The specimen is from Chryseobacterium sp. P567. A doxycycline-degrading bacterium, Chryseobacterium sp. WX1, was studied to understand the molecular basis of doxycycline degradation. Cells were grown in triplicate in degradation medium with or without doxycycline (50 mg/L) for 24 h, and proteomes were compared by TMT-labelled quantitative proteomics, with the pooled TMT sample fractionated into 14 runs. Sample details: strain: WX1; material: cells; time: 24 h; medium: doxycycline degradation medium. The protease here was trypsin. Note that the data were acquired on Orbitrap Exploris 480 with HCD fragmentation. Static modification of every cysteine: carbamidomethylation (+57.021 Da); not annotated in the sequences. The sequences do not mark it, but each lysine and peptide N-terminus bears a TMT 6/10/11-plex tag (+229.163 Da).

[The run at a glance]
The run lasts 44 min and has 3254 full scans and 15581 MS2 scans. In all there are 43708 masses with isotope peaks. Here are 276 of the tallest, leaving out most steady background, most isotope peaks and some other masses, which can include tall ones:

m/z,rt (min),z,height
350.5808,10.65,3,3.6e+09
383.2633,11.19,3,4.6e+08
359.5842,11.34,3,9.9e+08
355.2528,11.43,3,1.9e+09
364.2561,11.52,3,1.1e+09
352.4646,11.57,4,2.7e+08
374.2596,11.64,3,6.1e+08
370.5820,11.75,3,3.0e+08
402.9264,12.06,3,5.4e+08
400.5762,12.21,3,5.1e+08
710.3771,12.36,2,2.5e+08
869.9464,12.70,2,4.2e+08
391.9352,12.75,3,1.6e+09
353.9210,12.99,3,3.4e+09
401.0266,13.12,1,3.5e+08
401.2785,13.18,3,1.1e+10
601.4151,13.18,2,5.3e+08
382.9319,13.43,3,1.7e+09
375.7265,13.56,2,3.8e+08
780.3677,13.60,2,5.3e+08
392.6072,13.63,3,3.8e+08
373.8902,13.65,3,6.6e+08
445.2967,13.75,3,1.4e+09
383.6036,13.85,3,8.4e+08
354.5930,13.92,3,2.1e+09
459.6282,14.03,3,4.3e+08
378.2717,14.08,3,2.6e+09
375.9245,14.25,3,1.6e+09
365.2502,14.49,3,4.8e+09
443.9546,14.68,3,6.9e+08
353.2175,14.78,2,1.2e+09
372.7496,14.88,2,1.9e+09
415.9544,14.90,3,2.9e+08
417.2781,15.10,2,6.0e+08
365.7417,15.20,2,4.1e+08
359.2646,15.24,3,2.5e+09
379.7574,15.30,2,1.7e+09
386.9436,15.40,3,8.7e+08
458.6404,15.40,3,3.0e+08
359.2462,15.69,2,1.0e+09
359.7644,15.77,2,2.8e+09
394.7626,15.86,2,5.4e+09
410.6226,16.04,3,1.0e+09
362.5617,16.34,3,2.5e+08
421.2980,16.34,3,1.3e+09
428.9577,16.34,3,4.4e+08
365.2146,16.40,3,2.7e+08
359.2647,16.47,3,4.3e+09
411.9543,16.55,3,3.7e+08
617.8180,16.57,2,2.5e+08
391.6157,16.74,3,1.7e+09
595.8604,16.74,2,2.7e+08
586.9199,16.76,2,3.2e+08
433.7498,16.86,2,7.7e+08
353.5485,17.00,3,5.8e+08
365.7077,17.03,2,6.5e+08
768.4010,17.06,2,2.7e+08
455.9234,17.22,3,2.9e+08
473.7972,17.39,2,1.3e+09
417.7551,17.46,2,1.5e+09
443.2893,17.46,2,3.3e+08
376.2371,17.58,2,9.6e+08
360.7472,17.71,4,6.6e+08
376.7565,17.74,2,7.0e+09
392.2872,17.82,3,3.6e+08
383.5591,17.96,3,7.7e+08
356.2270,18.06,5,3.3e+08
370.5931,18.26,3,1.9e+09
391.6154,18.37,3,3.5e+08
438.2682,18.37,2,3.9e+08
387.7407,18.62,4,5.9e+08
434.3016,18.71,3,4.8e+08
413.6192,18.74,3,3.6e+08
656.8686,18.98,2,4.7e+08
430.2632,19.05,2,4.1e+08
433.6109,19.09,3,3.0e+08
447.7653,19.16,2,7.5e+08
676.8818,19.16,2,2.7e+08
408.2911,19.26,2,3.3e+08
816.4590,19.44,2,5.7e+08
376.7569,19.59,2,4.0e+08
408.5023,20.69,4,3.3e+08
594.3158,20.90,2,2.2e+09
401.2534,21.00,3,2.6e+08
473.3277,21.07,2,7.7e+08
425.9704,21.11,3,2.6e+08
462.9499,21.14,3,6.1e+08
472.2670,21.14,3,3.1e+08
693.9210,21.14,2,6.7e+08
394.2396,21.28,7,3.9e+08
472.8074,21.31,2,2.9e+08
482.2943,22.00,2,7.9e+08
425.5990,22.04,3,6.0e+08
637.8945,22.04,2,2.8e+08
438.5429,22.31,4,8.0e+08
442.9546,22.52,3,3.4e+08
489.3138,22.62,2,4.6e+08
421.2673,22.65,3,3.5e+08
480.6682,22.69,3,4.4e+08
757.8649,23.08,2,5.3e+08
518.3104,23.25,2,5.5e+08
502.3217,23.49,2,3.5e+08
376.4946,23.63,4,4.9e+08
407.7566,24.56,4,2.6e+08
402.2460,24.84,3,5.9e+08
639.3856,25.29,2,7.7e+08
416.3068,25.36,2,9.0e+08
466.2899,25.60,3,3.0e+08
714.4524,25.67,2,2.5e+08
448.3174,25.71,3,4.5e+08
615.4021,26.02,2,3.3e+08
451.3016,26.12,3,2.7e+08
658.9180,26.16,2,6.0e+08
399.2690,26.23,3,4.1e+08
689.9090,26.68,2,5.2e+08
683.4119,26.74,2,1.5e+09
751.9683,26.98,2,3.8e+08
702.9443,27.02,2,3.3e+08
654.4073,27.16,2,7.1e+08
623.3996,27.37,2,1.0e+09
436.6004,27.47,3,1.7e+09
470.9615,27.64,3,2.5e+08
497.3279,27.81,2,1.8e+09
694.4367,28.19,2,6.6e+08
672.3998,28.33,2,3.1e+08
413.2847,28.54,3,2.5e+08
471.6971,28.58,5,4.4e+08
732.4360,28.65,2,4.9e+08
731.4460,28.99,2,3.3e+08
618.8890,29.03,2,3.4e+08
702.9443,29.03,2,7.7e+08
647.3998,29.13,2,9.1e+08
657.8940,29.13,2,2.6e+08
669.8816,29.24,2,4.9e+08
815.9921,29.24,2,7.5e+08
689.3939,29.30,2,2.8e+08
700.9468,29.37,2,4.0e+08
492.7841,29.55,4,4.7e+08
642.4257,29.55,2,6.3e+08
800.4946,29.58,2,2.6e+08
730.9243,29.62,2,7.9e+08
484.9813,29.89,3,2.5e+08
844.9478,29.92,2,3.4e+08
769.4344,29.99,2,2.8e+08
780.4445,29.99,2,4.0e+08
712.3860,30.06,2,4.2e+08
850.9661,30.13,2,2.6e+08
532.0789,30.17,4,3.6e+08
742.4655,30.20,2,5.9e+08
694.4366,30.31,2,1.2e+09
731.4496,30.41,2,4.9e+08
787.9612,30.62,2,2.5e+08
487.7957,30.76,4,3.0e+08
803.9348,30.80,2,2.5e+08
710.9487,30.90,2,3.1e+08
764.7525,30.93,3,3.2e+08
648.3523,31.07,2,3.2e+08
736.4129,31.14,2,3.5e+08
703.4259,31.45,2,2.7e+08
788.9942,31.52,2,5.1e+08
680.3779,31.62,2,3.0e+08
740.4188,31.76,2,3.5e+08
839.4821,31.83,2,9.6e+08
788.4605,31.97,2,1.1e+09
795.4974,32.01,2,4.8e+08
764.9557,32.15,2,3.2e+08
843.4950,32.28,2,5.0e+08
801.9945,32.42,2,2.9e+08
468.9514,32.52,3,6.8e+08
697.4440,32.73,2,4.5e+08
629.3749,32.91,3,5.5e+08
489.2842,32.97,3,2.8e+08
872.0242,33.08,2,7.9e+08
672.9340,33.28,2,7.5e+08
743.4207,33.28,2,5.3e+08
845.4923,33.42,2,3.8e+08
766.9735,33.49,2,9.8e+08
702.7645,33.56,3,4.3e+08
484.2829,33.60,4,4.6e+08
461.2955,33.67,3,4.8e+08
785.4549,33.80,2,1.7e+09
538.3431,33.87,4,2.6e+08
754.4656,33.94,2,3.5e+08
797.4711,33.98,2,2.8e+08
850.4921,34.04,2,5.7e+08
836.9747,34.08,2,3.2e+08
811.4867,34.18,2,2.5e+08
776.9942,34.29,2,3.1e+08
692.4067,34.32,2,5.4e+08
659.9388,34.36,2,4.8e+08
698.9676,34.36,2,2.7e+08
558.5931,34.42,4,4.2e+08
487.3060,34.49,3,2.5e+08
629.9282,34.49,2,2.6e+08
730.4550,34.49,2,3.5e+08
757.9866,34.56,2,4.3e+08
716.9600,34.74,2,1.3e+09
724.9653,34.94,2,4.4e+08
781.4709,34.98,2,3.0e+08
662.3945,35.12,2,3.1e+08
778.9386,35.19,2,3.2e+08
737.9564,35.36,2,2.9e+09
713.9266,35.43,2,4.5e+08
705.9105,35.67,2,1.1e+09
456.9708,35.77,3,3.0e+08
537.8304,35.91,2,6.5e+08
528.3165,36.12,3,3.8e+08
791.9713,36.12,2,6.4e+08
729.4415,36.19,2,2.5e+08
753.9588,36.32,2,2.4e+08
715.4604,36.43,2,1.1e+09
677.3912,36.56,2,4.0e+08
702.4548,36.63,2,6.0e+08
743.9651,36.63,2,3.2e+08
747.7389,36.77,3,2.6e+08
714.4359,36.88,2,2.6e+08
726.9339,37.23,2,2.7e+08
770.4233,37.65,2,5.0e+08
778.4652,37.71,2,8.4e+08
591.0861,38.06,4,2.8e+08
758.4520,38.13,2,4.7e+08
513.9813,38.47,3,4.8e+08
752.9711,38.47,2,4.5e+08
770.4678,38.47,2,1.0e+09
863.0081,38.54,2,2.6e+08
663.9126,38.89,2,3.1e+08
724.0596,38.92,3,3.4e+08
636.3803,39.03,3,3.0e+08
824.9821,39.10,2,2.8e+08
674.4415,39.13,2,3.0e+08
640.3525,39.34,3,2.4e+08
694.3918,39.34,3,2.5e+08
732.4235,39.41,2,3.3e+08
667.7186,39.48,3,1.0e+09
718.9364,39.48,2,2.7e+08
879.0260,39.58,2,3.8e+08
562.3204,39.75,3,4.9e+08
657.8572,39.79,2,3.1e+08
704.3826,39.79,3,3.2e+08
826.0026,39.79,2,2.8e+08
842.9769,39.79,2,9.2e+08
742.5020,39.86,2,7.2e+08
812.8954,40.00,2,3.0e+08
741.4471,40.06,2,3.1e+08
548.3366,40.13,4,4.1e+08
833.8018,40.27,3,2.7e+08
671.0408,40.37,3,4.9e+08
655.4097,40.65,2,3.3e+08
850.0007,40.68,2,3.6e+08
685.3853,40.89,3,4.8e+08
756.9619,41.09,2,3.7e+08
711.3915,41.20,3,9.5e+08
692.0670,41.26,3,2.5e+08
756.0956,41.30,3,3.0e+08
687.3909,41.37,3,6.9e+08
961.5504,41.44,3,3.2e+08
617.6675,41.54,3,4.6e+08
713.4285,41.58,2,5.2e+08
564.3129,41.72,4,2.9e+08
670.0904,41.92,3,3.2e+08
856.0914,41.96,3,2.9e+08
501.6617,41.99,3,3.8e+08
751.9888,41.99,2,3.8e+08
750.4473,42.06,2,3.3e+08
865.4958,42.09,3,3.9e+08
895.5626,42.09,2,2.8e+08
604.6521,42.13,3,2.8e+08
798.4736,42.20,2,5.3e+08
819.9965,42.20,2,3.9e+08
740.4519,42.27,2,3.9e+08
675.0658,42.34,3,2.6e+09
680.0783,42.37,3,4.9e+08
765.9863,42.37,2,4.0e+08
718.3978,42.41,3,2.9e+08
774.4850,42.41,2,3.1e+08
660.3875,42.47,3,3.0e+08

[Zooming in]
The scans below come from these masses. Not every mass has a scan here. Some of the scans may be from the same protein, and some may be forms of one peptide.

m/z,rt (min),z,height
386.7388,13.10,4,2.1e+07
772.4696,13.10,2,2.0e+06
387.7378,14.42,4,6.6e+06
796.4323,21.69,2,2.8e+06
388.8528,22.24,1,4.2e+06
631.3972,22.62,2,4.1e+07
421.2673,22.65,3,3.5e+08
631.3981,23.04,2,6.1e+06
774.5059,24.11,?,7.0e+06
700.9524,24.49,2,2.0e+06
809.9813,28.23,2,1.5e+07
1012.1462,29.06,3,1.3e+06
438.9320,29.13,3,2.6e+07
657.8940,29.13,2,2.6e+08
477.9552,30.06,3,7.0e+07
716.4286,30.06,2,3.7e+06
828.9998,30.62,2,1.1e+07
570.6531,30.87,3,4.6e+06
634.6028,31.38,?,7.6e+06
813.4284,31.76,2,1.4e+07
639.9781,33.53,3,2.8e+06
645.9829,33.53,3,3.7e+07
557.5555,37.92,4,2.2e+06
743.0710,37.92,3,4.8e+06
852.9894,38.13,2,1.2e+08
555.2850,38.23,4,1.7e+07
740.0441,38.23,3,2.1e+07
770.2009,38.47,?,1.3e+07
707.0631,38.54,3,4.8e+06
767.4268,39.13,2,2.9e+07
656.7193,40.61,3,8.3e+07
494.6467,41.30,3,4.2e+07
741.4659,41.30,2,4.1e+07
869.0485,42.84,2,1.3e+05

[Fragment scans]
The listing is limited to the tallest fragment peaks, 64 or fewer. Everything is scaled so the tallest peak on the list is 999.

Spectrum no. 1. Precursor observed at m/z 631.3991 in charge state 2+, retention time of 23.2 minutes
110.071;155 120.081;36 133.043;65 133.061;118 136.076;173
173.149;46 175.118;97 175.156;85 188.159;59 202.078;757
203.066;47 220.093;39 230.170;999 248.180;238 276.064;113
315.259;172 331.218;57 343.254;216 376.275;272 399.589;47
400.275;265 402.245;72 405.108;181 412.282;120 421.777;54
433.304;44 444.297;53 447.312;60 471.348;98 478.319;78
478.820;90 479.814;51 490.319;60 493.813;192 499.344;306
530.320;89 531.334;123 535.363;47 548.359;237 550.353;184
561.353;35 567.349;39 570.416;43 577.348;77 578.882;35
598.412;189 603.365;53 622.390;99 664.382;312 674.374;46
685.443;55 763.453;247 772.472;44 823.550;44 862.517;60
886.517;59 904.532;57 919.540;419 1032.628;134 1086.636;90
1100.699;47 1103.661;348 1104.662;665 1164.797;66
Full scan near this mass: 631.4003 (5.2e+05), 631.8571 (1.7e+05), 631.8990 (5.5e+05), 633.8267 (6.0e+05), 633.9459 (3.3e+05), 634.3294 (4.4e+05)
Top candidate: IGVVSSNK (99%)
Source protein: Small ribosomal subunit protein uS17 (rpsQ, A0A1Z3W7D3, Chryseobacterium indologenes)
What each peak is:
376.28  y1
490.32  y2
577.35  y3
664.38  y4
763.45  y5
862.52  y6
919.54  y7
343.25  b1
400.28  b2
499.34  b3
598.41  b4
685.44  b5
772.47  b6
886.52  b7
315.26  a1
471.35  a3
570.42  a4
622.39  parent-H2O++
230.17  cleaved tag

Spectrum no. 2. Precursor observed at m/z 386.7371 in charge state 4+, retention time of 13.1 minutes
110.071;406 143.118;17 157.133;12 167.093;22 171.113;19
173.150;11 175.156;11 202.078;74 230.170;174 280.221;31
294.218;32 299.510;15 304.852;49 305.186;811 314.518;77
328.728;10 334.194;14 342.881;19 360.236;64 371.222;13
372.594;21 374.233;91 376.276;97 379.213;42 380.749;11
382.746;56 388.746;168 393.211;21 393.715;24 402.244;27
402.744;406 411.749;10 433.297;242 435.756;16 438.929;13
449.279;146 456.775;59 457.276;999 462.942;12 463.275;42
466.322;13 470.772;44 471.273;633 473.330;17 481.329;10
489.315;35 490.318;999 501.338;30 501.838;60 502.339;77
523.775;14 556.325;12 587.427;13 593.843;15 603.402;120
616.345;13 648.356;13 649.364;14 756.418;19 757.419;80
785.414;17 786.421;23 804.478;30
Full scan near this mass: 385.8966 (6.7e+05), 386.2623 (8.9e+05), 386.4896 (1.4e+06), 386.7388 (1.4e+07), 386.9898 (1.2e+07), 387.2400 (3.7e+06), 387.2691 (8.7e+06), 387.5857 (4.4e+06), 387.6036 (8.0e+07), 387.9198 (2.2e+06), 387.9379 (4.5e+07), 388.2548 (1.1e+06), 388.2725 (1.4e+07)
Top candidate: KCGHLGGK (98%)
Source protein: Isocitrate lyase (aceA, A0A411DK10, Chryseobacterium indologenes)
What each peak is:
376.28  y1
433.30  y2
490.32  y3
603.40  y4
587.43  b1
294.22  b1++
374.23  b2++
804.48  b3
402.74  b3++
471.27  b4++
314.52  b4+++
556.33  b6++
371.22  b6+++
143.12  int(LG-CO)
171.11  int(LG)
110.07  immonium H
230.17  cleaved tag

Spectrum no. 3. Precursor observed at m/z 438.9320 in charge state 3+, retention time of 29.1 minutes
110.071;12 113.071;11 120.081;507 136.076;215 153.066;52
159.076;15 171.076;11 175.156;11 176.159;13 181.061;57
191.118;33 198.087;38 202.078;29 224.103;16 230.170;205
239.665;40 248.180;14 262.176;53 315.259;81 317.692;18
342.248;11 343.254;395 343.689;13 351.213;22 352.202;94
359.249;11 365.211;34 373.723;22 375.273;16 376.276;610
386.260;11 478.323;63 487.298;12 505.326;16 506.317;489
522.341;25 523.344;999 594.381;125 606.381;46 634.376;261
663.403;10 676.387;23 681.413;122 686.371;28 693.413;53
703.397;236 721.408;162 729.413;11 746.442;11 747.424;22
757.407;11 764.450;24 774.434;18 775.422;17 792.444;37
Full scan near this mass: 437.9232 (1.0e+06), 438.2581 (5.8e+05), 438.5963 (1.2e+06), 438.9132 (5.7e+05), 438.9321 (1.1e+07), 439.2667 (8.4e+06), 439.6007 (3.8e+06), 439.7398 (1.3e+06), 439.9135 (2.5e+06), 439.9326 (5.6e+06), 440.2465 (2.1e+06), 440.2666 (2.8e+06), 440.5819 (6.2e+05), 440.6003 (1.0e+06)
Top candidate: LYQSAFK (99%)
Source protein: C-type cytochrome (EU348_13255, A0A411DP69, Chryseobacterium indologenes)
What each peak is:
376.28  y1
523.34  y2
262.18  y2++
594.38  y3
681.41  y4
343.25  b1
506.32  b2
634.38  b3
721.41  b4
792.44  b5
359.25  y1-NH3
663.40  y4-H2O
703.40  b4-H2O
774.43  b5-H2O
775.42  b5-NH3
315.26  a1
478.32  a2
606.38  a3
693.41  a4
764.45  a5
159.08  int(SA)
120.08  immonium F
136.08  immonium Y
230.17  cleaved tag

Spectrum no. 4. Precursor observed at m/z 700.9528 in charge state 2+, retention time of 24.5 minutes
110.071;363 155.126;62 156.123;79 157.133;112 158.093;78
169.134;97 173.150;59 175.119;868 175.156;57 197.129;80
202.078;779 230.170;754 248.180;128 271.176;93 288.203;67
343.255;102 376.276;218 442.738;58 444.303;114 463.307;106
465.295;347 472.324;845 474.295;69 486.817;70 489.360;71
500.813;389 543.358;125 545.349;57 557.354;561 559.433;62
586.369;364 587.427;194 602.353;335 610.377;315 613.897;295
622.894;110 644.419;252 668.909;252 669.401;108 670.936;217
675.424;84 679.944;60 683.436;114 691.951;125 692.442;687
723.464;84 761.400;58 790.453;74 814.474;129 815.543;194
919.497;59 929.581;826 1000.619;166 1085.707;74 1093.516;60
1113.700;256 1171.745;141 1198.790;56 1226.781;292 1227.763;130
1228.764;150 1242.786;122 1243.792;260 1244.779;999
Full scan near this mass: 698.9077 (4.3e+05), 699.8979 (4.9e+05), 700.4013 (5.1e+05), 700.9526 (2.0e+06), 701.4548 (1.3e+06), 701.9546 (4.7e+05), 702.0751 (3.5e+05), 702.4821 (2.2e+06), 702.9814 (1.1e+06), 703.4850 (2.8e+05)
Top candidate: KIN(+0.98)NALLR (85%); or KINN(+0.98)ALLR (10%)
Localization is not certain.
Source protein: Isocitrate lyase (aceA, A0A411DK10, Chryseobacterium indologenes)
What each peak is for the first candidate:
175.12  y1
288.20  y2
472.32  y4
586.37  y5
814.47  y7
587.43  b1
815.54  b3
929.58  b4
465.30  b4++
1000.62  b5
500.81  b5++
1113.70  b6
557.35  b6++
1226.78  b7
613.90  b7++
158.09  y1-NH3
271.18  y2-NH3
559.43  a1
1085.71  a6
1198.79  a7
691.95  parent-H2O++
692.44  parent-NH3++
230.17  cleaved tag

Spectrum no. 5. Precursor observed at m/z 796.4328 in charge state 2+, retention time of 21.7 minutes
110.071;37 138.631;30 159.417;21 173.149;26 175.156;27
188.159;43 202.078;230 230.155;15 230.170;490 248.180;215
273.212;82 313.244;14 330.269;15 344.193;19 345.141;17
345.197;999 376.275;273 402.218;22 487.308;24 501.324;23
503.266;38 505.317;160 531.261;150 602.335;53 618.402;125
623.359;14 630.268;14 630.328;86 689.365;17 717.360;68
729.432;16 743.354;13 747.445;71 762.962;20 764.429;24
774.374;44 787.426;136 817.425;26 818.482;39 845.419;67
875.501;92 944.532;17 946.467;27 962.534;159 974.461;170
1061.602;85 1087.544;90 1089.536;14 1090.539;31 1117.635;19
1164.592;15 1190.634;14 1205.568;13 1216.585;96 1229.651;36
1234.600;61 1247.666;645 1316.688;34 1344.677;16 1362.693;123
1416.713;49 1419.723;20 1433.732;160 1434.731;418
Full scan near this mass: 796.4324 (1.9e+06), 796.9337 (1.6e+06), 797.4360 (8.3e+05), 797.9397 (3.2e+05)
Top candidate: N(+0.98)GEVSGAEIEK (99%)
Source protein: C-type cytochrome (EU348_13255, A0A411DP69, Chryseobacterium indologenes)
What each peak is:
376.28  y1
505.32  y2
618.40  y3
747.45  y4
818.48  y5
875.50  y6
962.53  y7
1061.60  y8
1190.63  y9
1247.67  y10
345.20  b1
402.22  b2
531.26  b3
630.33  b4
717.36  b5
774.37  b6
845.42  b7
974.46  b8
1087.54  b9
1216.59  b10
487.31  y2-H2O
729.43  y4-H2O
944.53  y7-H2O
1229.65  y10-H2O
503.27  a3
602.34  a4
689.37  a5
817.43  a7
946.47  a8
787.43  parent-H2O++
345.14  int(SGAE)
230.17  cleaved tag

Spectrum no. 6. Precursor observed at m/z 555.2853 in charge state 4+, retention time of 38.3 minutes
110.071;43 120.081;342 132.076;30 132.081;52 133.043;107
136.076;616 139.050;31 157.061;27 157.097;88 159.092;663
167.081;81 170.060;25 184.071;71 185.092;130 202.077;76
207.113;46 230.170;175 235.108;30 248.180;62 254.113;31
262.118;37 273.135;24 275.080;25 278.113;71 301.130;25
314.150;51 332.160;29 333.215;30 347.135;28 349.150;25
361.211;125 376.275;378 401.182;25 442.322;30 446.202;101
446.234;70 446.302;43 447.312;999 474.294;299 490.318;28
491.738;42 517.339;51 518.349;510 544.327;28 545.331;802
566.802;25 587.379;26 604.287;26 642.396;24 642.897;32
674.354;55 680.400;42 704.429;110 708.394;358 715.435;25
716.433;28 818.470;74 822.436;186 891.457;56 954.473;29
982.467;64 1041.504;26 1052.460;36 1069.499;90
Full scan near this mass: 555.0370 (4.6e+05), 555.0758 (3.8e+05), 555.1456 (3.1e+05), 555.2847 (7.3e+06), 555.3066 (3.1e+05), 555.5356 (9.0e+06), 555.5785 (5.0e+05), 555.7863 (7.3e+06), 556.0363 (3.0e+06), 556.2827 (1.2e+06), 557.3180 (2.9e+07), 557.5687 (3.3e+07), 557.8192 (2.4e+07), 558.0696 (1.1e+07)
Top candidate: MLAYNCSPSFNWAAK (99%)
Source protein: Isocitrate lyase (aceA, A0A411DK10, Chryseobacterium indologenes)
What each peak is:
376.28  y1
447.31  y2
518.35  y3
704.43  y4
818.47  y5
361.21  b1
474.29  b2
545.33  b3
708.39  b4
822.44  b5
982.47  b6
1069.50  b7
566.80  y8-NH3++
333.22  a1
446.30  a2
517.34  a3
680.40  a4
954.47  a6
1041.50  a7
157.10  int(SP-CO)
167.08  int(SP-H2O)
185.09  int(SP)
207.11  int(AY-CO)
235.11  int(AY)
262.12  int(FN)
273.14  int(NW-CO)
275.08  int(NC)
278.11  int(YN)
301.13  int(NW)
314.15  int(PSF-H2O)
332.16  int(PSF)
349.15  int(AYN)
446.20  int(PSFN)
120.08  immonium F
133.04  immonium C(cam)
136.08  immonium Y
159.09  immonium W
230.17  cleaved tag

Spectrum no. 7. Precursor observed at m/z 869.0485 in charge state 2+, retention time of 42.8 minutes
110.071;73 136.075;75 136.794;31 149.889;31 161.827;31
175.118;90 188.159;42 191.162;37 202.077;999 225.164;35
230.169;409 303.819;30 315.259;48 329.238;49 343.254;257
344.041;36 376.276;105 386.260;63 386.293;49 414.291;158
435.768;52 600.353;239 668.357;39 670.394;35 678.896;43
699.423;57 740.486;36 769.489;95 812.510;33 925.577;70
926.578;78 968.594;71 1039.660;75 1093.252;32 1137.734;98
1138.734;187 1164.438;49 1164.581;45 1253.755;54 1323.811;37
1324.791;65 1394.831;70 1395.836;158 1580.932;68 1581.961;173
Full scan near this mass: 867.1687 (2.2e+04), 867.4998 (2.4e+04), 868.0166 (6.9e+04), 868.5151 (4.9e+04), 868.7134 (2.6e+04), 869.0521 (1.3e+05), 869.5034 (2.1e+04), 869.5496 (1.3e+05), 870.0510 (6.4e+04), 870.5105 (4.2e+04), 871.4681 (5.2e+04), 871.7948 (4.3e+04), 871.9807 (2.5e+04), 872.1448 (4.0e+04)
Top candidate: LAADVLGVPSLIIAR (99%)
Source protein: Isocitrate lyase (aceA, A0A411DK10, Chryseobacterium indologenes)
What each peak is:
175.12  y1
769.49  y7
925.58  y9
1137.73  y11
1394.83  y14
343.25  b1
414.29  b2
600.35  b4
699.42  b5
812.51  b6
968.59  b8
315.26  a1
386.29  a2
230.17  cleaved tag
926.58  y9 isotope

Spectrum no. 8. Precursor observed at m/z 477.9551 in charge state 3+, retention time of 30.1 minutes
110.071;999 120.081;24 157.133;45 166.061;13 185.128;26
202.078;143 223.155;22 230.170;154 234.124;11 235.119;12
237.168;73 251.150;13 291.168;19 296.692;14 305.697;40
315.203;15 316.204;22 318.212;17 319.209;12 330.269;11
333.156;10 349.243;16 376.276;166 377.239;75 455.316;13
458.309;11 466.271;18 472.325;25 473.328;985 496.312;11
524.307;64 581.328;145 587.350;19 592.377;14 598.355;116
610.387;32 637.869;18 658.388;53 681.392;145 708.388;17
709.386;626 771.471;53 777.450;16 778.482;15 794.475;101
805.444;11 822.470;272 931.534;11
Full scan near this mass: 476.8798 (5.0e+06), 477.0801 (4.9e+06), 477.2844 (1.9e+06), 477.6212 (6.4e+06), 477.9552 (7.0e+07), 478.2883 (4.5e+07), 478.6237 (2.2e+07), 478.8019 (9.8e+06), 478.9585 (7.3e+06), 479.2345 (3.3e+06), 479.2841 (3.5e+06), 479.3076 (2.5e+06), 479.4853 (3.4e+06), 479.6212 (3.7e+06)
Top candidate: FFGQLHPK (99%)
Source protein: Amino acid permease (EU348_09560, A0A411DM54, Chryseobacterium indologenes)
What each peak is:
376.28  y1
473.33  y2
237.17  y2++
610.39  y3
305.70  y3++
377.24  b1
524.31  b2
581.33  b3
709.39  b4
822.47  b5
455.32  y2-H2O
592.38  y3-H2O
805.44  b5-NH3
349.24  a1
496.31  a2
681.39  a4
794.48  a5
223.16  int(LH-CO)
235.12  int(HP)
251.15  int(LH)
333.16  int(FGQ)
110.07  immonium H
120.08  immonium F
230.17  cleaved tag

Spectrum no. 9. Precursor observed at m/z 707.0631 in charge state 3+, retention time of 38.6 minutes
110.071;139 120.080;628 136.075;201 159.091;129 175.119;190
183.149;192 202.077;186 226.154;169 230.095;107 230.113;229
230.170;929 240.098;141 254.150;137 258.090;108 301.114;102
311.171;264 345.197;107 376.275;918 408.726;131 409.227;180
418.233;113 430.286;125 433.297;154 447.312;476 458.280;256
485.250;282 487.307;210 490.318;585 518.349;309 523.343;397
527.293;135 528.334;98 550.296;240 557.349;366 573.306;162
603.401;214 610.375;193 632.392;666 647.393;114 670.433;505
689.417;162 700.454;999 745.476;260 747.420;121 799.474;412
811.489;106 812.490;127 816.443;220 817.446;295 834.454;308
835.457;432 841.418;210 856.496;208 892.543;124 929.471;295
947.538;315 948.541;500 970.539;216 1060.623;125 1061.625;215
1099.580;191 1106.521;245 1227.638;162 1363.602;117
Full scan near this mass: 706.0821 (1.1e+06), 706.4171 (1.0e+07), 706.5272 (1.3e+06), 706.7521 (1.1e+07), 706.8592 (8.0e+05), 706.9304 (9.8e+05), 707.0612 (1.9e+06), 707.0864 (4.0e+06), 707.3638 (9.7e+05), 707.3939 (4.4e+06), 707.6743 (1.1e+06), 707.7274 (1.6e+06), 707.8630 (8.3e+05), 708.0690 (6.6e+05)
Top candidate: IDVLEGNEQFINAAK (98%)
Source protein: Trypsin (P00761, Sus scrofa), a common contaminant
What each peak is:
376.28  y1
447.31  y2
518.35  y3
632.39  y4
745.48  y5
892.54  y6
458.28  b2
557.35  b3
670.43  b4
799.47  b5
856.50  b6
970.54  b7
1099.58  b8
1227.64  b9
430.29  a2
301.11  int(EGN)
120.08  immonium F
230.17  cleaved tag

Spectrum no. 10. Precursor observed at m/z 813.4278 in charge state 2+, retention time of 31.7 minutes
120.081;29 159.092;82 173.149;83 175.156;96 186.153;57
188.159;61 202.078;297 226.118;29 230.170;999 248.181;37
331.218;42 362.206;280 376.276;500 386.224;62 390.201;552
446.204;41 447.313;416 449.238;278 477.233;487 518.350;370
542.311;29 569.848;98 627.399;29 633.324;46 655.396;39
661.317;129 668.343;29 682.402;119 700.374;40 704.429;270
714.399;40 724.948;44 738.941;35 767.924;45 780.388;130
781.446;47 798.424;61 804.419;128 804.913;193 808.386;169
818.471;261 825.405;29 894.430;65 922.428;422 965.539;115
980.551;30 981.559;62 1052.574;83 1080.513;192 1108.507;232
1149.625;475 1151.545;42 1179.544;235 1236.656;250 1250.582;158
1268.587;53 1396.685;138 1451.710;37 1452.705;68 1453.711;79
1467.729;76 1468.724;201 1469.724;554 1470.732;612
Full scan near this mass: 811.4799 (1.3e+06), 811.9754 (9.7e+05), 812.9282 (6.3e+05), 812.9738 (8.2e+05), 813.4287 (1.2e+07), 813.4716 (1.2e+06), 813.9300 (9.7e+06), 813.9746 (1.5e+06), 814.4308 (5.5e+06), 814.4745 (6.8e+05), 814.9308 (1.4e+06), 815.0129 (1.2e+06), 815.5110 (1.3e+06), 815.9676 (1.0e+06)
Relative to scan 6, this peptide measures about 592.27 Da lighter. The peaks in common include that scan's y1, y2, y3, y4 and y5. Shifted by that mass: that scan's b6 to 390.20 (b1 here), b7 to 477.23 (b2 here).
Top candidate: CSPSFNWAAK (99%)
Source protein: Isocitrate lyase (aceA, A0A411DK10, Chryseobacterium indologenes)
What each peak is:
376.28  y1
447.31  y2
518.35  y3
704.43  y4
818.47  y5
965.54  y6
1052.57  y7
1149.63  y8
1236.66  y9
390.20  b1
477.23  b2
661.32  b4
808.39  b5
922.43  b6
1108.51  b7
1179.54  b8
1250.58  b9
362.21  a1
449.24  a2
633.32  a4
780.39  a5
894.43  a6
1080.51  a7
1151.55  a8
804.42  parent-H2O++
804.91  parent-NH3++
446.20  int(PSFN)
120.08  immonium F
159.09  immonium W
230.17  cleaved tag

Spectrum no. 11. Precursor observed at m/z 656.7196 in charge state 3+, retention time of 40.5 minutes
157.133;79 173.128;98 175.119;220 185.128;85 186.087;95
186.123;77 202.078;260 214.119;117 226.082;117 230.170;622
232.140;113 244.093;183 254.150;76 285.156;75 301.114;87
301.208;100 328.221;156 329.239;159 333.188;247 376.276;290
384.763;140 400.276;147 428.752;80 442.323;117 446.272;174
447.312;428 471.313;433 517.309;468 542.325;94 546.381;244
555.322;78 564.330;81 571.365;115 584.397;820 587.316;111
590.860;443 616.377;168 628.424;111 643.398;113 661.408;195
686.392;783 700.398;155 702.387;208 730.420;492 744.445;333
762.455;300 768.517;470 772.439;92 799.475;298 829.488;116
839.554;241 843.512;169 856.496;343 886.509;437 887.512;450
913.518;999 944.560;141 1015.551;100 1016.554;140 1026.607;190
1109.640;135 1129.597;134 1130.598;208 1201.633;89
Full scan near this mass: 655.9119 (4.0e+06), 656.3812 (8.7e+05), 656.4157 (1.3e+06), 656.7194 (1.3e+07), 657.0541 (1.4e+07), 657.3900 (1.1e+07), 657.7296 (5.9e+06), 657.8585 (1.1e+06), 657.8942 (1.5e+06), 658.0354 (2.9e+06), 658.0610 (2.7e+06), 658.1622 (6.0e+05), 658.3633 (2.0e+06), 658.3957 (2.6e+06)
Top candidate: AVALALANEGVNVAITGR (95%)
Source protein: 3-ketoacyl-ACP reductase (EG352_20690, A0AAD0YZP6, Chryseobacterium indologenes)
What each peak is:
175.12  y1
232.14  y2
333.19  y3
446.27  y4
517.31  y5
616.38  y6
730.42  y7
829.49  y8
886.51  y9
1015.55  y10
1129.60  y11
301.21  b1
400.28  b2
471.31  b3
584.40  b4
768.52  b6
839.55  b7
285.16  int(NVA)
301.11  int(NEG)
230.17  cleaved tag
887.51  y9 isotope

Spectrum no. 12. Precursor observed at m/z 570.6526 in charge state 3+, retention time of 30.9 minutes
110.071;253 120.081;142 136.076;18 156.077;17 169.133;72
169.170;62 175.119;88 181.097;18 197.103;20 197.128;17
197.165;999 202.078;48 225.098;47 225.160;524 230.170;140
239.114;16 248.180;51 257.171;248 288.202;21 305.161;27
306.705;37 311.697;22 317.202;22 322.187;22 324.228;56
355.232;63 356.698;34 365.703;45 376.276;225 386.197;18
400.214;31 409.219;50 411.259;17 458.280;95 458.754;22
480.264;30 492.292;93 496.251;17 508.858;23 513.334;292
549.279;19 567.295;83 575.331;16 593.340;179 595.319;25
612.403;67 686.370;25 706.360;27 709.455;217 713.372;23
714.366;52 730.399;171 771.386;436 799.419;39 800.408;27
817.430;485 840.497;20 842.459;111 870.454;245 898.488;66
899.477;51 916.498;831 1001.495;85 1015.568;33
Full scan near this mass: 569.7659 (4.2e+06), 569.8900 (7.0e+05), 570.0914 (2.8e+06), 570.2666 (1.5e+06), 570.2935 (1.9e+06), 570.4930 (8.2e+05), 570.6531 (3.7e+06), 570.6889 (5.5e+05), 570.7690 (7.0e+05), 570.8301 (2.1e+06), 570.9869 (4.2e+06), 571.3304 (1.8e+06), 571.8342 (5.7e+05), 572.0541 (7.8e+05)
Top candidate: SYSFGVMPVHK (99%)
Source protein: GMP synthase (EG352_04540, A0AAD0YYE0, Chryseobacterium indologenes)
What each peak is:
376.28  y1
513.33  y2
257.17  y2++
612.40  y3
306.71  y3++
709.46  y4
355.23  y4++
840.50  y5
317.20  b1
480.26  b2
567.30  b3
714.37  b4
771.39  b5
870.45  b6
1001.50  b7
686.37  a4
842.46  a6
110.07  immonium H
120.08  immonium F
136.08  immonium Y
230.17  cleaved tag

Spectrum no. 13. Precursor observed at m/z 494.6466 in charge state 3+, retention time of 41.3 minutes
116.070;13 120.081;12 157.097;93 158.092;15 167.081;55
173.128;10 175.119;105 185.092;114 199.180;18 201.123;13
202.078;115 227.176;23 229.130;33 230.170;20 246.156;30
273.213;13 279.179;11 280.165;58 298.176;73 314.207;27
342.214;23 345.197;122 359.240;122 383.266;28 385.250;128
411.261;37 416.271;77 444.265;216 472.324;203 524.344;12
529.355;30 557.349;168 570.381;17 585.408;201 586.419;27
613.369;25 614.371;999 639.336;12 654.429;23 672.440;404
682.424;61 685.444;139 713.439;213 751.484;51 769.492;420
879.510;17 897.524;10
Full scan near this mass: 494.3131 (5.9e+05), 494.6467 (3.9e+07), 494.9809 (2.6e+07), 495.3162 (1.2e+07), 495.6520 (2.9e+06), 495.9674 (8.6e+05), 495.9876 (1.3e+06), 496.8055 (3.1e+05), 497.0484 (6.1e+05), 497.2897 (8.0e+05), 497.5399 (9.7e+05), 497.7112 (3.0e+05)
Against scan 7, this peptide measures about 255.16 Da lighter. The peaks in common include scan 7's y1 and y7. Shifted by that mass: scan 7's b4 to 345.20 (b1 here), b5 to 444.27 (b2 here), b6 to 557.35 (b3 here), b8 to 713.44 (b5 here).
Top candidate: DVLGVPSLIIAR (99%)
Source protein: Isocitrate lyase (aceA, A0A411DK10, Chryseobacterium indologenes)
What each peak is:
175.12  y1
246.16  y2
359.24  y3
472.32  y4
585.41  y5
672.44  y6
769.49  y7
385.25  y7++
345.20  b1
444.27  b2
557.35  b3
614.37  b4
713.44  b5
897.52  b7
158.09  y1-NH3
229.13  y2-NH3
342.21  y3-NH3
654.43  y6-H2O
751.48  y7-H2O
879.51  b7-H2O
416.27  a2
529.36  a3
685.44  a5
157.10  int(GV)
167.08  int(PS-H2O)
173.13  int(SL-CO)
185.09  int(PS)
199.18  int(LI-CO)
201.12  int(SL)
227.18  int(LI)
280.17  int(PSL-H2O)
298.18  int(PSL)
314.21  int(SLI)
411.26  int(PSLI)
524.34  int(PSLII)
230.17  cleaved tag

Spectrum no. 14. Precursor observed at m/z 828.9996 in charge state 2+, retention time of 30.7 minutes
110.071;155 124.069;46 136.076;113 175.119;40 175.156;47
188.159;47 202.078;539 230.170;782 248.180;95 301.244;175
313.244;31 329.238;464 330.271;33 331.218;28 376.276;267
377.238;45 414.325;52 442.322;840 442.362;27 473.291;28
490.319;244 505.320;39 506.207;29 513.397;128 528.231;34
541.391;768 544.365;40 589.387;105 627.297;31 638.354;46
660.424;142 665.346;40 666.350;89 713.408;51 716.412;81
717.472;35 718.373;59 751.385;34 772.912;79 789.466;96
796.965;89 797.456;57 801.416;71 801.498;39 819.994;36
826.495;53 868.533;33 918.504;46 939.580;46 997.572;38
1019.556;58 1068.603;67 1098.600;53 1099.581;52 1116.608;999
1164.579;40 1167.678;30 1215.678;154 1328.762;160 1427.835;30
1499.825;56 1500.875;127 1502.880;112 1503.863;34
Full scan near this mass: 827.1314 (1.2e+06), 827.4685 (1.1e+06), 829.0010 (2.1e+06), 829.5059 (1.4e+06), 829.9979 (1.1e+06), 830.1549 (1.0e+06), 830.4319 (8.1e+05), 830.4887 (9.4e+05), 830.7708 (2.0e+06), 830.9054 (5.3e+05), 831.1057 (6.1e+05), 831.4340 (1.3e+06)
Top candidate: VLVPTQ(+0.98)EAVNK (99%)
Source protein: Isocitrate lyase (aceA, A0A411DK10, Chryseobacterium indologenes)
What each peak is:
376.28  y1
490.32  y2
589.39  y3
660.42  y4
789.47  y5
918.50  y6
1019.56  y7
1116.61  y8
1215.68  y9
1328.76  y10
329.24  b1
442.32  b2
541.39  b3
868.53  b6
997.57  b7
1167.68  b9
473.29  y2-NH3
1098.60  y8-H2O
1099.58  y8-NH3
301.24  a1
414.33  a2
513.40  a3
819.99  parent-H2O++
528.23  int(PTQ(+0.98)EA)
627.30  int(PTQ(+0.98)EAV)
230.17  cleaved tag

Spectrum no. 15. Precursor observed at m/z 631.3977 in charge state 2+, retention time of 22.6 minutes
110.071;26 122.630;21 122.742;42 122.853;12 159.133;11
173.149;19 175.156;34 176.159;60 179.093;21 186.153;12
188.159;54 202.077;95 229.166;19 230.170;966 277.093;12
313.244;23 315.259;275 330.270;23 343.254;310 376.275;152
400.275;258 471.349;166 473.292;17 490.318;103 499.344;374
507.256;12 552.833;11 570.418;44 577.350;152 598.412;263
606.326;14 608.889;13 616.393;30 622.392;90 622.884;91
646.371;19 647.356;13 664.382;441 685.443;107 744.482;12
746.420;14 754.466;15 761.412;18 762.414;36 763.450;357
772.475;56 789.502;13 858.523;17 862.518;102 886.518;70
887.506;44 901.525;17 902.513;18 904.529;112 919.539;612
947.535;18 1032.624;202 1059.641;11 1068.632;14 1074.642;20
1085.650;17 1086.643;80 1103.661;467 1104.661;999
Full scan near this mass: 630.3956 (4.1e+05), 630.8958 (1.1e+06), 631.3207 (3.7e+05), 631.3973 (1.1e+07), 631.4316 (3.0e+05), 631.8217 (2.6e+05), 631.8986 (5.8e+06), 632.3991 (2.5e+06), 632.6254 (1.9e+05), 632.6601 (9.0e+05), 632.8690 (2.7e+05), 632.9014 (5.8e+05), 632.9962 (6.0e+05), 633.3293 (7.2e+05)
Same precursor as scan 1. Recurring here: that scan's b7, y1, y2, y3, y4, y5, y6 and y7.
Top candidate: IGVVSSNK (99%)
Source protein: Small ribosomal subunit protein uS17 (rpsQ, A0A1Z3W7D3, Chryseobacterium indologenes)
What each peak is:
376.28  y1
490.32  y2
577.35  y3
664.38  y4
763.45  y5
862.52  y6
919.54  y7
343.25  b1
400.28  b2
499.34  b3
598.41  b4
685.44  b5
772.48  b6
886.52  b7
473.29  y2-NH3
646.37  y4-H2O
647.36  y4-NH3
746.42  y5-NH3
901.53  y7-H2O
902.51  y7-NH3
754.47  b6-H2O
315.26  a1
471.35  a3
570.42  a4
744.48  a6
858.52  a7
622.39  parent-H2O++
622.88  parent-NH3++
230.17  cleaved tag

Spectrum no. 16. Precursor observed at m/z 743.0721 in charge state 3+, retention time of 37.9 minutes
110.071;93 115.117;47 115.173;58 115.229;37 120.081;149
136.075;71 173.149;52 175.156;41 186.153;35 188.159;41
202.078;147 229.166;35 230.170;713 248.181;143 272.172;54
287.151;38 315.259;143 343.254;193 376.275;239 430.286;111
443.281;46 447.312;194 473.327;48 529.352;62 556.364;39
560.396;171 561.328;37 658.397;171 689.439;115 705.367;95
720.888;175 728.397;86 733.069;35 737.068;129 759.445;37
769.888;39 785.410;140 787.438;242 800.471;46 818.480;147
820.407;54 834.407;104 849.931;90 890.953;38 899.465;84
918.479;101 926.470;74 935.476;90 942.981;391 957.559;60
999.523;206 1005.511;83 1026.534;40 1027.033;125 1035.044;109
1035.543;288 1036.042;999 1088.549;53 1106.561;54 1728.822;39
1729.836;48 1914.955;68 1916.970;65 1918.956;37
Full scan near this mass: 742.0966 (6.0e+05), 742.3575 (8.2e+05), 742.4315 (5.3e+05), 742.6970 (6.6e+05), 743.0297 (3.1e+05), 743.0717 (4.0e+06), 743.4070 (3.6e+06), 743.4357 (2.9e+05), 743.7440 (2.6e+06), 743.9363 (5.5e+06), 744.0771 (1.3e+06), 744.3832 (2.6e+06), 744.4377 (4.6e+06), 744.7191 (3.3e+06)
Top candidate: LSVEEMSTFREELAK (99%)
Source protein: Isocitrate lyase (aceA, A0A411DK10, Chryseobacterium indologenes)
What each peak is:
376.28  y1
447.31  y2
560.40  y3
689.44  y4
818.48  y5
561.33  y7++
720.89  y10++
785.41  y11++
849.93  y12++
899.47  y13++
942.98  y14++
343.25  b1
430.29  b2
529.35  b3
658.40  b4
787.44  b5
918.48  b6
1005.51  b7
1106.56  b8
705.37  b10++
769.89  b11++
834.41  b12++
890.95  b13++
926.47  b14++
800.47  y5-H2O
957.56  y6-NH3
1088.55  b8-H2O
315.26  a1
759.45  a5
737.07  parent-H2O+++
120.08  immonium F
230.17  cleaved tag

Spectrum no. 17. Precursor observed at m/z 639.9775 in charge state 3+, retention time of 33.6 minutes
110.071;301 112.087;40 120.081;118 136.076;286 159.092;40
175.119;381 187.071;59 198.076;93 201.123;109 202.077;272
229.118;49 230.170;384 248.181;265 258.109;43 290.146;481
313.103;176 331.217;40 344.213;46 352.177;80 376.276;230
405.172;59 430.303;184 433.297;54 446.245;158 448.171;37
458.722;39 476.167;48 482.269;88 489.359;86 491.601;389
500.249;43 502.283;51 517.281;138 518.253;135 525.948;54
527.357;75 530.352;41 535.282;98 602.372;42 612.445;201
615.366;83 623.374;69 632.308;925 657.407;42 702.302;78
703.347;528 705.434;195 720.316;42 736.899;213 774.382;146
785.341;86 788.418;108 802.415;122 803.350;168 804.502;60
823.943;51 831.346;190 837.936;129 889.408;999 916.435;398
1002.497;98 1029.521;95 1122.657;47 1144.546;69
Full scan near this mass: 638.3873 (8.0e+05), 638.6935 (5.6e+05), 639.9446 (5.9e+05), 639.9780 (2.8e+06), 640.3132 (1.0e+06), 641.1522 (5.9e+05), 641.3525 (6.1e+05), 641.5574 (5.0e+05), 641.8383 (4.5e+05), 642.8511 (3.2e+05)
Top candidate: TDADAADLLT(-18.01)SDIDDR (70%); or TDADAADLLTS(-18.01)DIDDR (10%); or TDADAADLLTSD(-18.01)IDDR (5%)
Localization is not certain.
Source protein: Isocitrate lyase (aceA, A0A411DK10, Chryseobacterium indologenes)
What each peak is for the first candidate:
175.12  y1
290.15  y2
405.17  y3
518.25  y4
720.32  y6
803.35  y7
916.44  y8
458.72  y8++
1029.52  y9
1144.55  y10
331.22  b1
446.25  b2
517.28  b3
632.31  b4
703.35  b5
774.38  b6
889.41  b7
1002.50  b8
500.25  y4-H2O
702.30  y6-H2O
785.34  y7-H2O
187.07  int(DA)
201.12  int(DL-CO)
229.12  int(DL)
258.11  int(ADA)
112.09  immonium R-NH3
230.17  cleaved tag

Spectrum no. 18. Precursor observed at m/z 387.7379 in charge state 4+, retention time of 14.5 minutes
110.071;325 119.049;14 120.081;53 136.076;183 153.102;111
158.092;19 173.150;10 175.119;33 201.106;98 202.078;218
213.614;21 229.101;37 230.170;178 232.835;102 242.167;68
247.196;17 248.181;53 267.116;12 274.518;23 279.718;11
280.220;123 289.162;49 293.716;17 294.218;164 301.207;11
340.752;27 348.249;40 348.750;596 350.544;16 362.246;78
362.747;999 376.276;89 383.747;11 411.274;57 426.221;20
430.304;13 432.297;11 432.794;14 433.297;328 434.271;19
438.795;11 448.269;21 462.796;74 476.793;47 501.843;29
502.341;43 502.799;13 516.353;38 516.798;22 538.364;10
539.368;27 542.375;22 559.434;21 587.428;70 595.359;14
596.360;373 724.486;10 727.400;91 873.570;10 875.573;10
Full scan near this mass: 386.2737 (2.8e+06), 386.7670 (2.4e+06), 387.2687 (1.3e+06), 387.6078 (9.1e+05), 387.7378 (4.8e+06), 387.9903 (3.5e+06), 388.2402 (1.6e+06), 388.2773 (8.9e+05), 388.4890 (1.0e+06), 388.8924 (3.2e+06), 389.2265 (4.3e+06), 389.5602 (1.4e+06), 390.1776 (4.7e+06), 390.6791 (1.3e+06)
Top candidate: KHPMYGK (98%)
Source protein: Small ribosomal subunit protein uS17 (rpsQ, A0A1Z3W7D3, Chryseobacterium indologenes)
What each peak is:
376.28  y1
433.30  y2
596.36  y3
727.40  y4
587.43  b1
294.22  b1++
724.49  b2
362.75  b2++
242.17  b2+++
411.27  b3++
274.52  b3+++
476.79  b4++
559.43  a1
201.11  int(PM-CO)
229.10  int(PM)
110.07  immonium H
136.08  immonium Y
230.17  cleaved tag

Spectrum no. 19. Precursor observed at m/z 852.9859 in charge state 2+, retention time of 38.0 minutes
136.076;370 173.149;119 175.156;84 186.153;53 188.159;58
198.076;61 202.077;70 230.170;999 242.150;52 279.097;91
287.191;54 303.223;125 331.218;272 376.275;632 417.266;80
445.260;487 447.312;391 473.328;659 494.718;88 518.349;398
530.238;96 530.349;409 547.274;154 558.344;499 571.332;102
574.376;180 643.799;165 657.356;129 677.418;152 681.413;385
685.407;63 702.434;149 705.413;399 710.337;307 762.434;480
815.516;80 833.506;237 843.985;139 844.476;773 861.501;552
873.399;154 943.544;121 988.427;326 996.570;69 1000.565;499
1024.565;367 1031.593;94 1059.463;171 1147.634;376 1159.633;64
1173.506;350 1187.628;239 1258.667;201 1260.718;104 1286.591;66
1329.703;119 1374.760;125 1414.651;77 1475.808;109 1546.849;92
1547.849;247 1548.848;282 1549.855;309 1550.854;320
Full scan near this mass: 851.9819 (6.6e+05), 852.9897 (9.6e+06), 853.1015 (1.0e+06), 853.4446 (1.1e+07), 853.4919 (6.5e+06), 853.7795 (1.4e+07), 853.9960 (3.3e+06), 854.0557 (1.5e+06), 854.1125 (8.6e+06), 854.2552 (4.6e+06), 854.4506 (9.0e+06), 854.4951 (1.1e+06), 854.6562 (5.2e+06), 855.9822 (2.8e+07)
Top candidate: TNLFGVYYAAK (99%)
Source protein: 3-ketoacyl-ACP reductase (EG352_20690, A0AAD0YZP6, Chryseobacterium indologenes)
What each peak is:
376.28  y1
447.31  y2
518.35  y3
681.41  y4
844.48  y5
943.54  y6
1000.57  y7
1147.63  y8
1260.72  y9
1374.76  y10
331.22  b1
445.26  b2
558.34  b3
705.41  b4
762.43  b5
861.50  b6
1024.57  b7
1187.63  b8
1258.67  b9
1329.70  b10
303.22  a1
417.27  a2
530.35  a3
677.42  a4
833.51  a6
996.57  a7
1159.63  a8
843.99  parent-H2O++
136.08  immonium Y
230.17  cleaved tag

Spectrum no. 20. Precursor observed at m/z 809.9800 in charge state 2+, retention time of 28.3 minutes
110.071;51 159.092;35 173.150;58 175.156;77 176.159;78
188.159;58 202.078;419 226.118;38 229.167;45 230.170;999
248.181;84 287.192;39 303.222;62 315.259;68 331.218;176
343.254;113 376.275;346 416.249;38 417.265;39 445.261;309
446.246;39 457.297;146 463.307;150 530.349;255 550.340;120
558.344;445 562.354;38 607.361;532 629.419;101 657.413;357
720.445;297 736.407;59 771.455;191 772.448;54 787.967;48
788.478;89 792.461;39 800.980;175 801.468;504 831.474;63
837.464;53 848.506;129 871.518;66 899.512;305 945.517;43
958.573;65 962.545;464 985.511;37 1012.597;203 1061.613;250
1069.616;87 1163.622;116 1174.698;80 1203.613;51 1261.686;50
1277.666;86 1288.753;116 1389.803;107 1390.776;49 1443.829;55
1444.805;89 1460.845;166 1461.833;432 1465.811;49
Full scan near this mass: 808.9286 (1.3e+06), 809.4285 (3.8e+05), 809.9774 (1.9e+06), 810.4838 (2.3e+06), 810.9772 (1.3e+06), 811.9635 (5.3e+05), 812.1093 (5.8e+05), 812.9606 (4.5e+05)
Top candidate: TNLVNQLGSSK (99%)
Source protein: Aldehyde dehydrogenase (EU348_07580, A0A411DL05, Chryseobacterium indologenes)
What each peak is:
376.28  y1
463.31  y2
550.34  y3
607.36  y4
720.45  y5
848.51  y6
962.55  y7
1061.61  y8
1174.70  y9
1288.75  y10
331.22  b1
445.26  b2
558.34  b3
657.41  b4
771.46  b5
899.51  b6
1012.60  b7
1069.62  b8
831.47  y6-NH3
945.52  y7-NH3
303.22  a1
417.27  a2
530.35  a3
629.42  a4
871.52  a6
800.98  parent-H2O++
801.47  parent-NH3++
230.17  cleaved tag

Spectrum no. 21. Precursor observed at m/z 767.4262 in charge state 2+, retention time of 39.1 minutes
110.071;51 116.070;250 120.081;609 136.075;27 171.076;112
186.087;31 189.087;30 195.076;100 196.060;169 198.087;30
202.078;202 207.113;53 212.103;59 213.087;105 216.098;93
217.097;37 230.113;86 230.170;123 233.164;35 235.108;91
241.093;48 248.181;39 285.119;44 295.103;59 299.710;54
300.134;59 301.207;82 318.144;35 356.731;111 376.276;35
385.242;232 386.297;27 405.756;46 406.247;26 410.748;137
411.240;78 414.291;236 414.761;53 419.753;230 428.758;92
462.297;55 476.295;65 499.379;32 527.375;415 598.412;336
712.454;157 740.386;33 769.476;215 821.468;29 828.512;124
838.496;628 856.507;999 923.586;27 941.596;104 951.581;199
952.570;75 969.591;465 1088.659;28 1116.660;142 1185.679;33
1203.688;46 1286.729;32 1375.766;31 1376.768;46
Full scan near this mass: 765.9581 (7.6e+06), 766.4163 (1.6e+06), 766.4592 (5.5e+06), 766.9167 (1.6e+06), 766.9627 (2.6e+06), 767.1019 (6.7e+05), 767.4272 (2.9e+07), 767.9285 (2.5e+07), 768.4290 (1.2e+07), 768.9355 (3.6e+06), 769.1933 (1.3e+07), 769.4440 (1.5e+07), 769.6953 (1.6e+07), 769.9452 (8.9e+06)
Top candidate: ALIANGSIFSTNP (99%)
Source protein: 3-ketoacyl-ACP reductase (EG352_20690, A0AAD0YZP6, Chryseobacterium indologenes)
What each peak is:
116.07  y1
230.11  y2
301.21  b1
414.29  b2
527.38  b3
598.41  b4
712.45  b5
769.48  b6
856.51  b7
969.59  b8
1116.66  b9
1203.69  b10
212.10  y2-H2O
213.09  y2-NH3
838.50  b7-H2O
951.58  b8-H2O
952.57  b8-NH3
1185.68  b10-H2O
1286.73  b11-H2O
386.30  a2
499.38  a3
828.51  a7
941.60  a8
1088.66  a9
171.08  int(ST-H2O)
186.09  int(AN)
189.09  int(ST)
198.09  int(TN-H2O)
207.11  int(FS-CO)
216.10  int(TN)
217.10  int(FS-H2O)
235.11  int(FS)
120.08  immonium F
230.17  cleaved tag

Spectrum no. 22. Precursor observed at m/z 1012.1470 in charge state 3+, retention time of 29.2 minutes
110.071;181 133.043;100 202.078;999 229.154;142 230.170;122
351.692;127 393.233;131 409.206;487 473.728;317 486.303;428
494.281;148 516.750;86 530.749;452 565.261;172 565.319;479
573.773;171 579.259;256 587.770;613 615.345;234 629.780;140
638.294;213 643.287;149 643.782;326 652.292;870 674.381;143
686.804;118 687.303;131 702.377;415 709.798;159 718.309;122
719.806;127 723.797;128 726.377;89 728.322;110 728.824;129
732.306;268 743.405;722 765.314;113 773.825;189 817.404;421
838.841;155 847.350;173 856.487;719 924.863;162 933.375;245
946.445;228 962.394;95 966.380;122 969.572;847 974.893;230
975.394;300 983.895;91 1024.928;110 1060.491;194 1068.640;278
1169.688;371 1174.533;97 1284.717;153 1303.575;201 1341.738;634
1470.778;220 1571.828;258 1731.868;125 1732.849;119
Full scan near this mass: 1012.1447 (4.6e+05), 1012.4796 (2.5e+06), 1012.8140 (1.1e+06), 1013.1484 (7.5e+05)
Top candidate: YTAHDENNECTEGDTVLIQETRPL (99%)
Source protein: Small ribosomal subunit protein uS17 (rpsQ, A0A1Z3W7D3, Chryseobacterium indologenes)
What each peak is:
229.15  y2
486.30  y4
615.35  y5
743.41  y6
856.49  y7
969.57  y8
1068.64  y9
1169.69  y10
1284.72  y11
1341.74  y12
1470.78  y13
1571.83  y14
1731.87  y15
393.23  b1
494.28  b2
565.32  b3
702.38  b4
351.69  b4++
817.40  b5
409.21  b5++
946.45  b6
473.73  b6++
1060.49  b7
530.75  b7++
1174.53  b8
587.77  b8++
1303.58  b9
652.29  b9++
732.31  b10++
847.35  b12++
933.38  b14++
983.90  b15++
726.38  y6-NH3
579.26  b8-NH3++
643.29  b9-H2O++
643.78  b9-NH3++
723.80  b10-NH3++
773.83  b11-H2O++
838.84  b12-NH3++
924.86  b14-NH3++
974.89  b15-H2O++
975.39  b15-NH3++
1024.93  b16-NH3++
674.38  a4
110.07  immonium H
133.04  immonium C(cam)
230.17  cleaved tag

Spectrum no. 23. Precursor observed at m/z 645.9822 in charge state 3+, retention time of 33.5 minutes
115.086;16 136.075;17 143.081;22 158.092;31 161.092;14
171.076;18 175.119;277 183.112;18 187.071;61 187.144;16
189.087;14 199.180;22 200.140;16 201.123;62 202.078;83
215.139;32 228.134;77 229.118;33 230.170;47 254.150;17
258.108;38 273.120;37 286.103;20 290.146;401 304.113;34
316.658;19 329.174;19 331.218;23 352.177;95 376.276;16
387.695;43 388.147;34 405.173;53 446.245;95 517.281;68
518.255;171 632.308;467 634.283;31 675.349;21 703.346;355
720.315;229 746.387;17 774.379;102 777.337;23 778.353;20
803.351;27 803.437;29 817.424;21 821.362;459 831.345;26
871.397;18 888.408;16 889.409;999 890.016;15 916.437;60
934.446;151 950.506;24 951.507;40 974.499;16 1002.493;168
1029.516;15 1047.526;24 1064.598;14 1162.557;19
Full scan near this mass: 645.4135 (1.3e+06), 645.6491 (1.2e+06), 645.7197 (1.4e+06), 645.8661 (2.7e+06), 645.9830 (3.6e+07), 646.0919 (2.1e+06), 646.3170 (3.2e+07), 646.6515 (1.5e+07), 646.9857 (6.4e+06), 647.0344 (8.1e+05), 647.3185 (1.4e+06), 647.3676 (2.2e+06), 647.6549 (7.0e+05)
Top candidate: TDADAADLLTSDIDDR (99%)
Source protein: Isocitrate lyase (aceA, A0A411DK10, Chryseobacterium indologenes)
What each peak is:
175.12  y1
290.15  y2
405.17  y3
518.26  y4
720.32  y6
821.36  y7
934.45  y8
1047.53  y9
1162.56  y10
331.22  b1
446.25  b2
517.28  b3
632.31  b4
703.35  b5
774.38  b6
889.41  b7
1002.49  b8
158.09  y1-NH3
273.12  y2-NH3
388.15  y3-NH3
916.44  y8-H2O
1029.52  y9-H2O
871.40  b7-H2O
675.35  a5
746.39  a6
974.50  a8
115.09  int(AA-CO)
143.08  int(AA)
161.09  int(TS-CO)
171.08  int(TS-H2O)
187.07  int(DA)
187.14  int(LT-CO)
189.09  int(TS)
201.12  int(DL-CO)
215.14  int(LT)
229.12  int(DL)
258.11  int(ADA)
286.10  int(TSD-H2O)
304.11  int(TSD)
230.17  cleaved tag

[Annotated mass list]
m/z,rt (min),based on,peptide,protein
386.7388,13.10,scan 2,KCGHLGGK,aceA
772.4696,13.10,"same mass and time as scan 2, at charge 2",KCGHLGGK,aceA
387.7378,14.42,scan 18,KHPMYGK,rpsQ
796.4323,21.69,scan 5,N(+0.98)GEVSGAEIEK,C-type cytochrome (A0A411DP69)
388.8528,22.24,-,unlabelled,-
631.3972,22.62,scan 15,IGVVSSNK,rpsQ
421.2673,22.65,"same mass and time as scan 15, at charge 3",IGVVSSNK,rpsQ
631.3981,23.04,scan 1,IGVVSSNK,rpsQ
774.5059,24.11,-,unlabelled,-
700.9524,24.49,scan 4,KIN(+0.98)NALLR (site uncertain),aceA
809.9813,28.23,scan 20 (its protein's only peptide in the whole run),TNLVNQLGSSK,Aldehyde dehydrogenase (A0A411DL05) (rests on one peptide)
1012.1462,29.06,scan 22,YTAHDENNECTEGDTVLIQETRPL,rpsQ
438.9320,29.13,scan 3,LYQSAFK,C-type cytochrome (A0A411DP69)
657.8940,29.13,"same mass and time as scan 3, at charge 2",LYQSAFK,C-type cytochrome (A0A411DP69)
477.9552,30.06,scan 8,FFGQLHPK,Amino acid permease (A0A411DM54)
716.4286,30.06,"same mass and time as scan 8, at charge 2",FFGQLHPK,Amino acid permease (A0A411DM54)
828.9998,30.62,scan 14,VLVPTQ(+0.98)EAVNK,aceA
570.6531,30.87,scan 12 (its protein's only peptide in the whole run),SYSFGVMPVHK,GMP synthase (A0AAD0YYE0) (rests on one peptide)
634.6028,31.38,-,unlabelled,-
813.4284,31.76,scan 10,CSPSFNWAAK,aceA
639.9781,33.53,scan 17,TDADAADLLT(-18.01)SDIDDR (site uncertain),aceA
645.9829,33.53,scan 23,TDADAADLLTSDIDDR,aceA
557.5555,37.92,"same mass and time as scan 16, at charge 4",LSVEEMSTFREELAK,aceA
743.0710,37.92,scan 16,LSVEEMSTFREELAK,aceA
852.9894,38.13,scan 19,TNLFGVYYAAK,3-ketoacyl-ACP reductase (A0AAD0YZP6)
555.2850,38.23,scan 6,MLAYNCSPSFNWAAK,aceA
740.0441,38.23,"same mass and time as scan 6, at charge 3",MLAYNCSPSFNWAAK,aceA
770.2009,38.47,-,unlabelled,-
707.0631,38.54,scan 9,IDVLEGNEQFINAAK,"Trypsin (P00761) of Sus scrofa, a contaminant"
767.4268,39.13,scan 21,ALIANGSIFSTNP,3-ketoacyl-ACP reductase (A0AAD0YZP6)
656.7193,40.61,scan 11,AVALALANEGVNVAITGR,3-ketoacyl-ACP reductase (A0AAD0YZP6)
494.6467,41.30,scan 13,DVLGVPSLIIAR,aceA
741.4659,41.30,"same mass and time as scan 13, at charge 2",DVLGVPSLIIAR,aceA
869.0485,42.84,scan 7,LAADVLGVPSLIIAR,aceA

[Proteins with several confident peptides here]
- Scans 1, 15, 18 and 22: 3 peptides of Small ribosomal subunit protein uS17 (rpsQ, A0A1Z3W7D3, Chryseobacterium indologenes). These scans cover residues 10-17, 31-37 and 45-68 of its 84 residues.
- Scans 2, 4, 6, 7, 10, 13, 14, 16, 17 and 23: 9 peptides of Isocitrate lyase (aceA, A0A411DK10, Chryseobacterium indologenes). These scans cover residues 121-128, 187-205, 211-241 and 306-335 of its 426 residues.
- Scans 3 and 5: 2 peptides of C-type cytochrome (EU348_13255, A0A411DP69, Chryseobacterium indologenes). These scans cover residues 86-92 and 249-259 of its 293 residues.
- Scans 11, 19 and 21: 3 peptides of 3-ketoacyl-ACP reductase (EG352_20690, A0AAD0YZP6, Chryseobacterium indologenes). These scans cover residues 20-37, 112-122 and 225-237 of its 237 residues.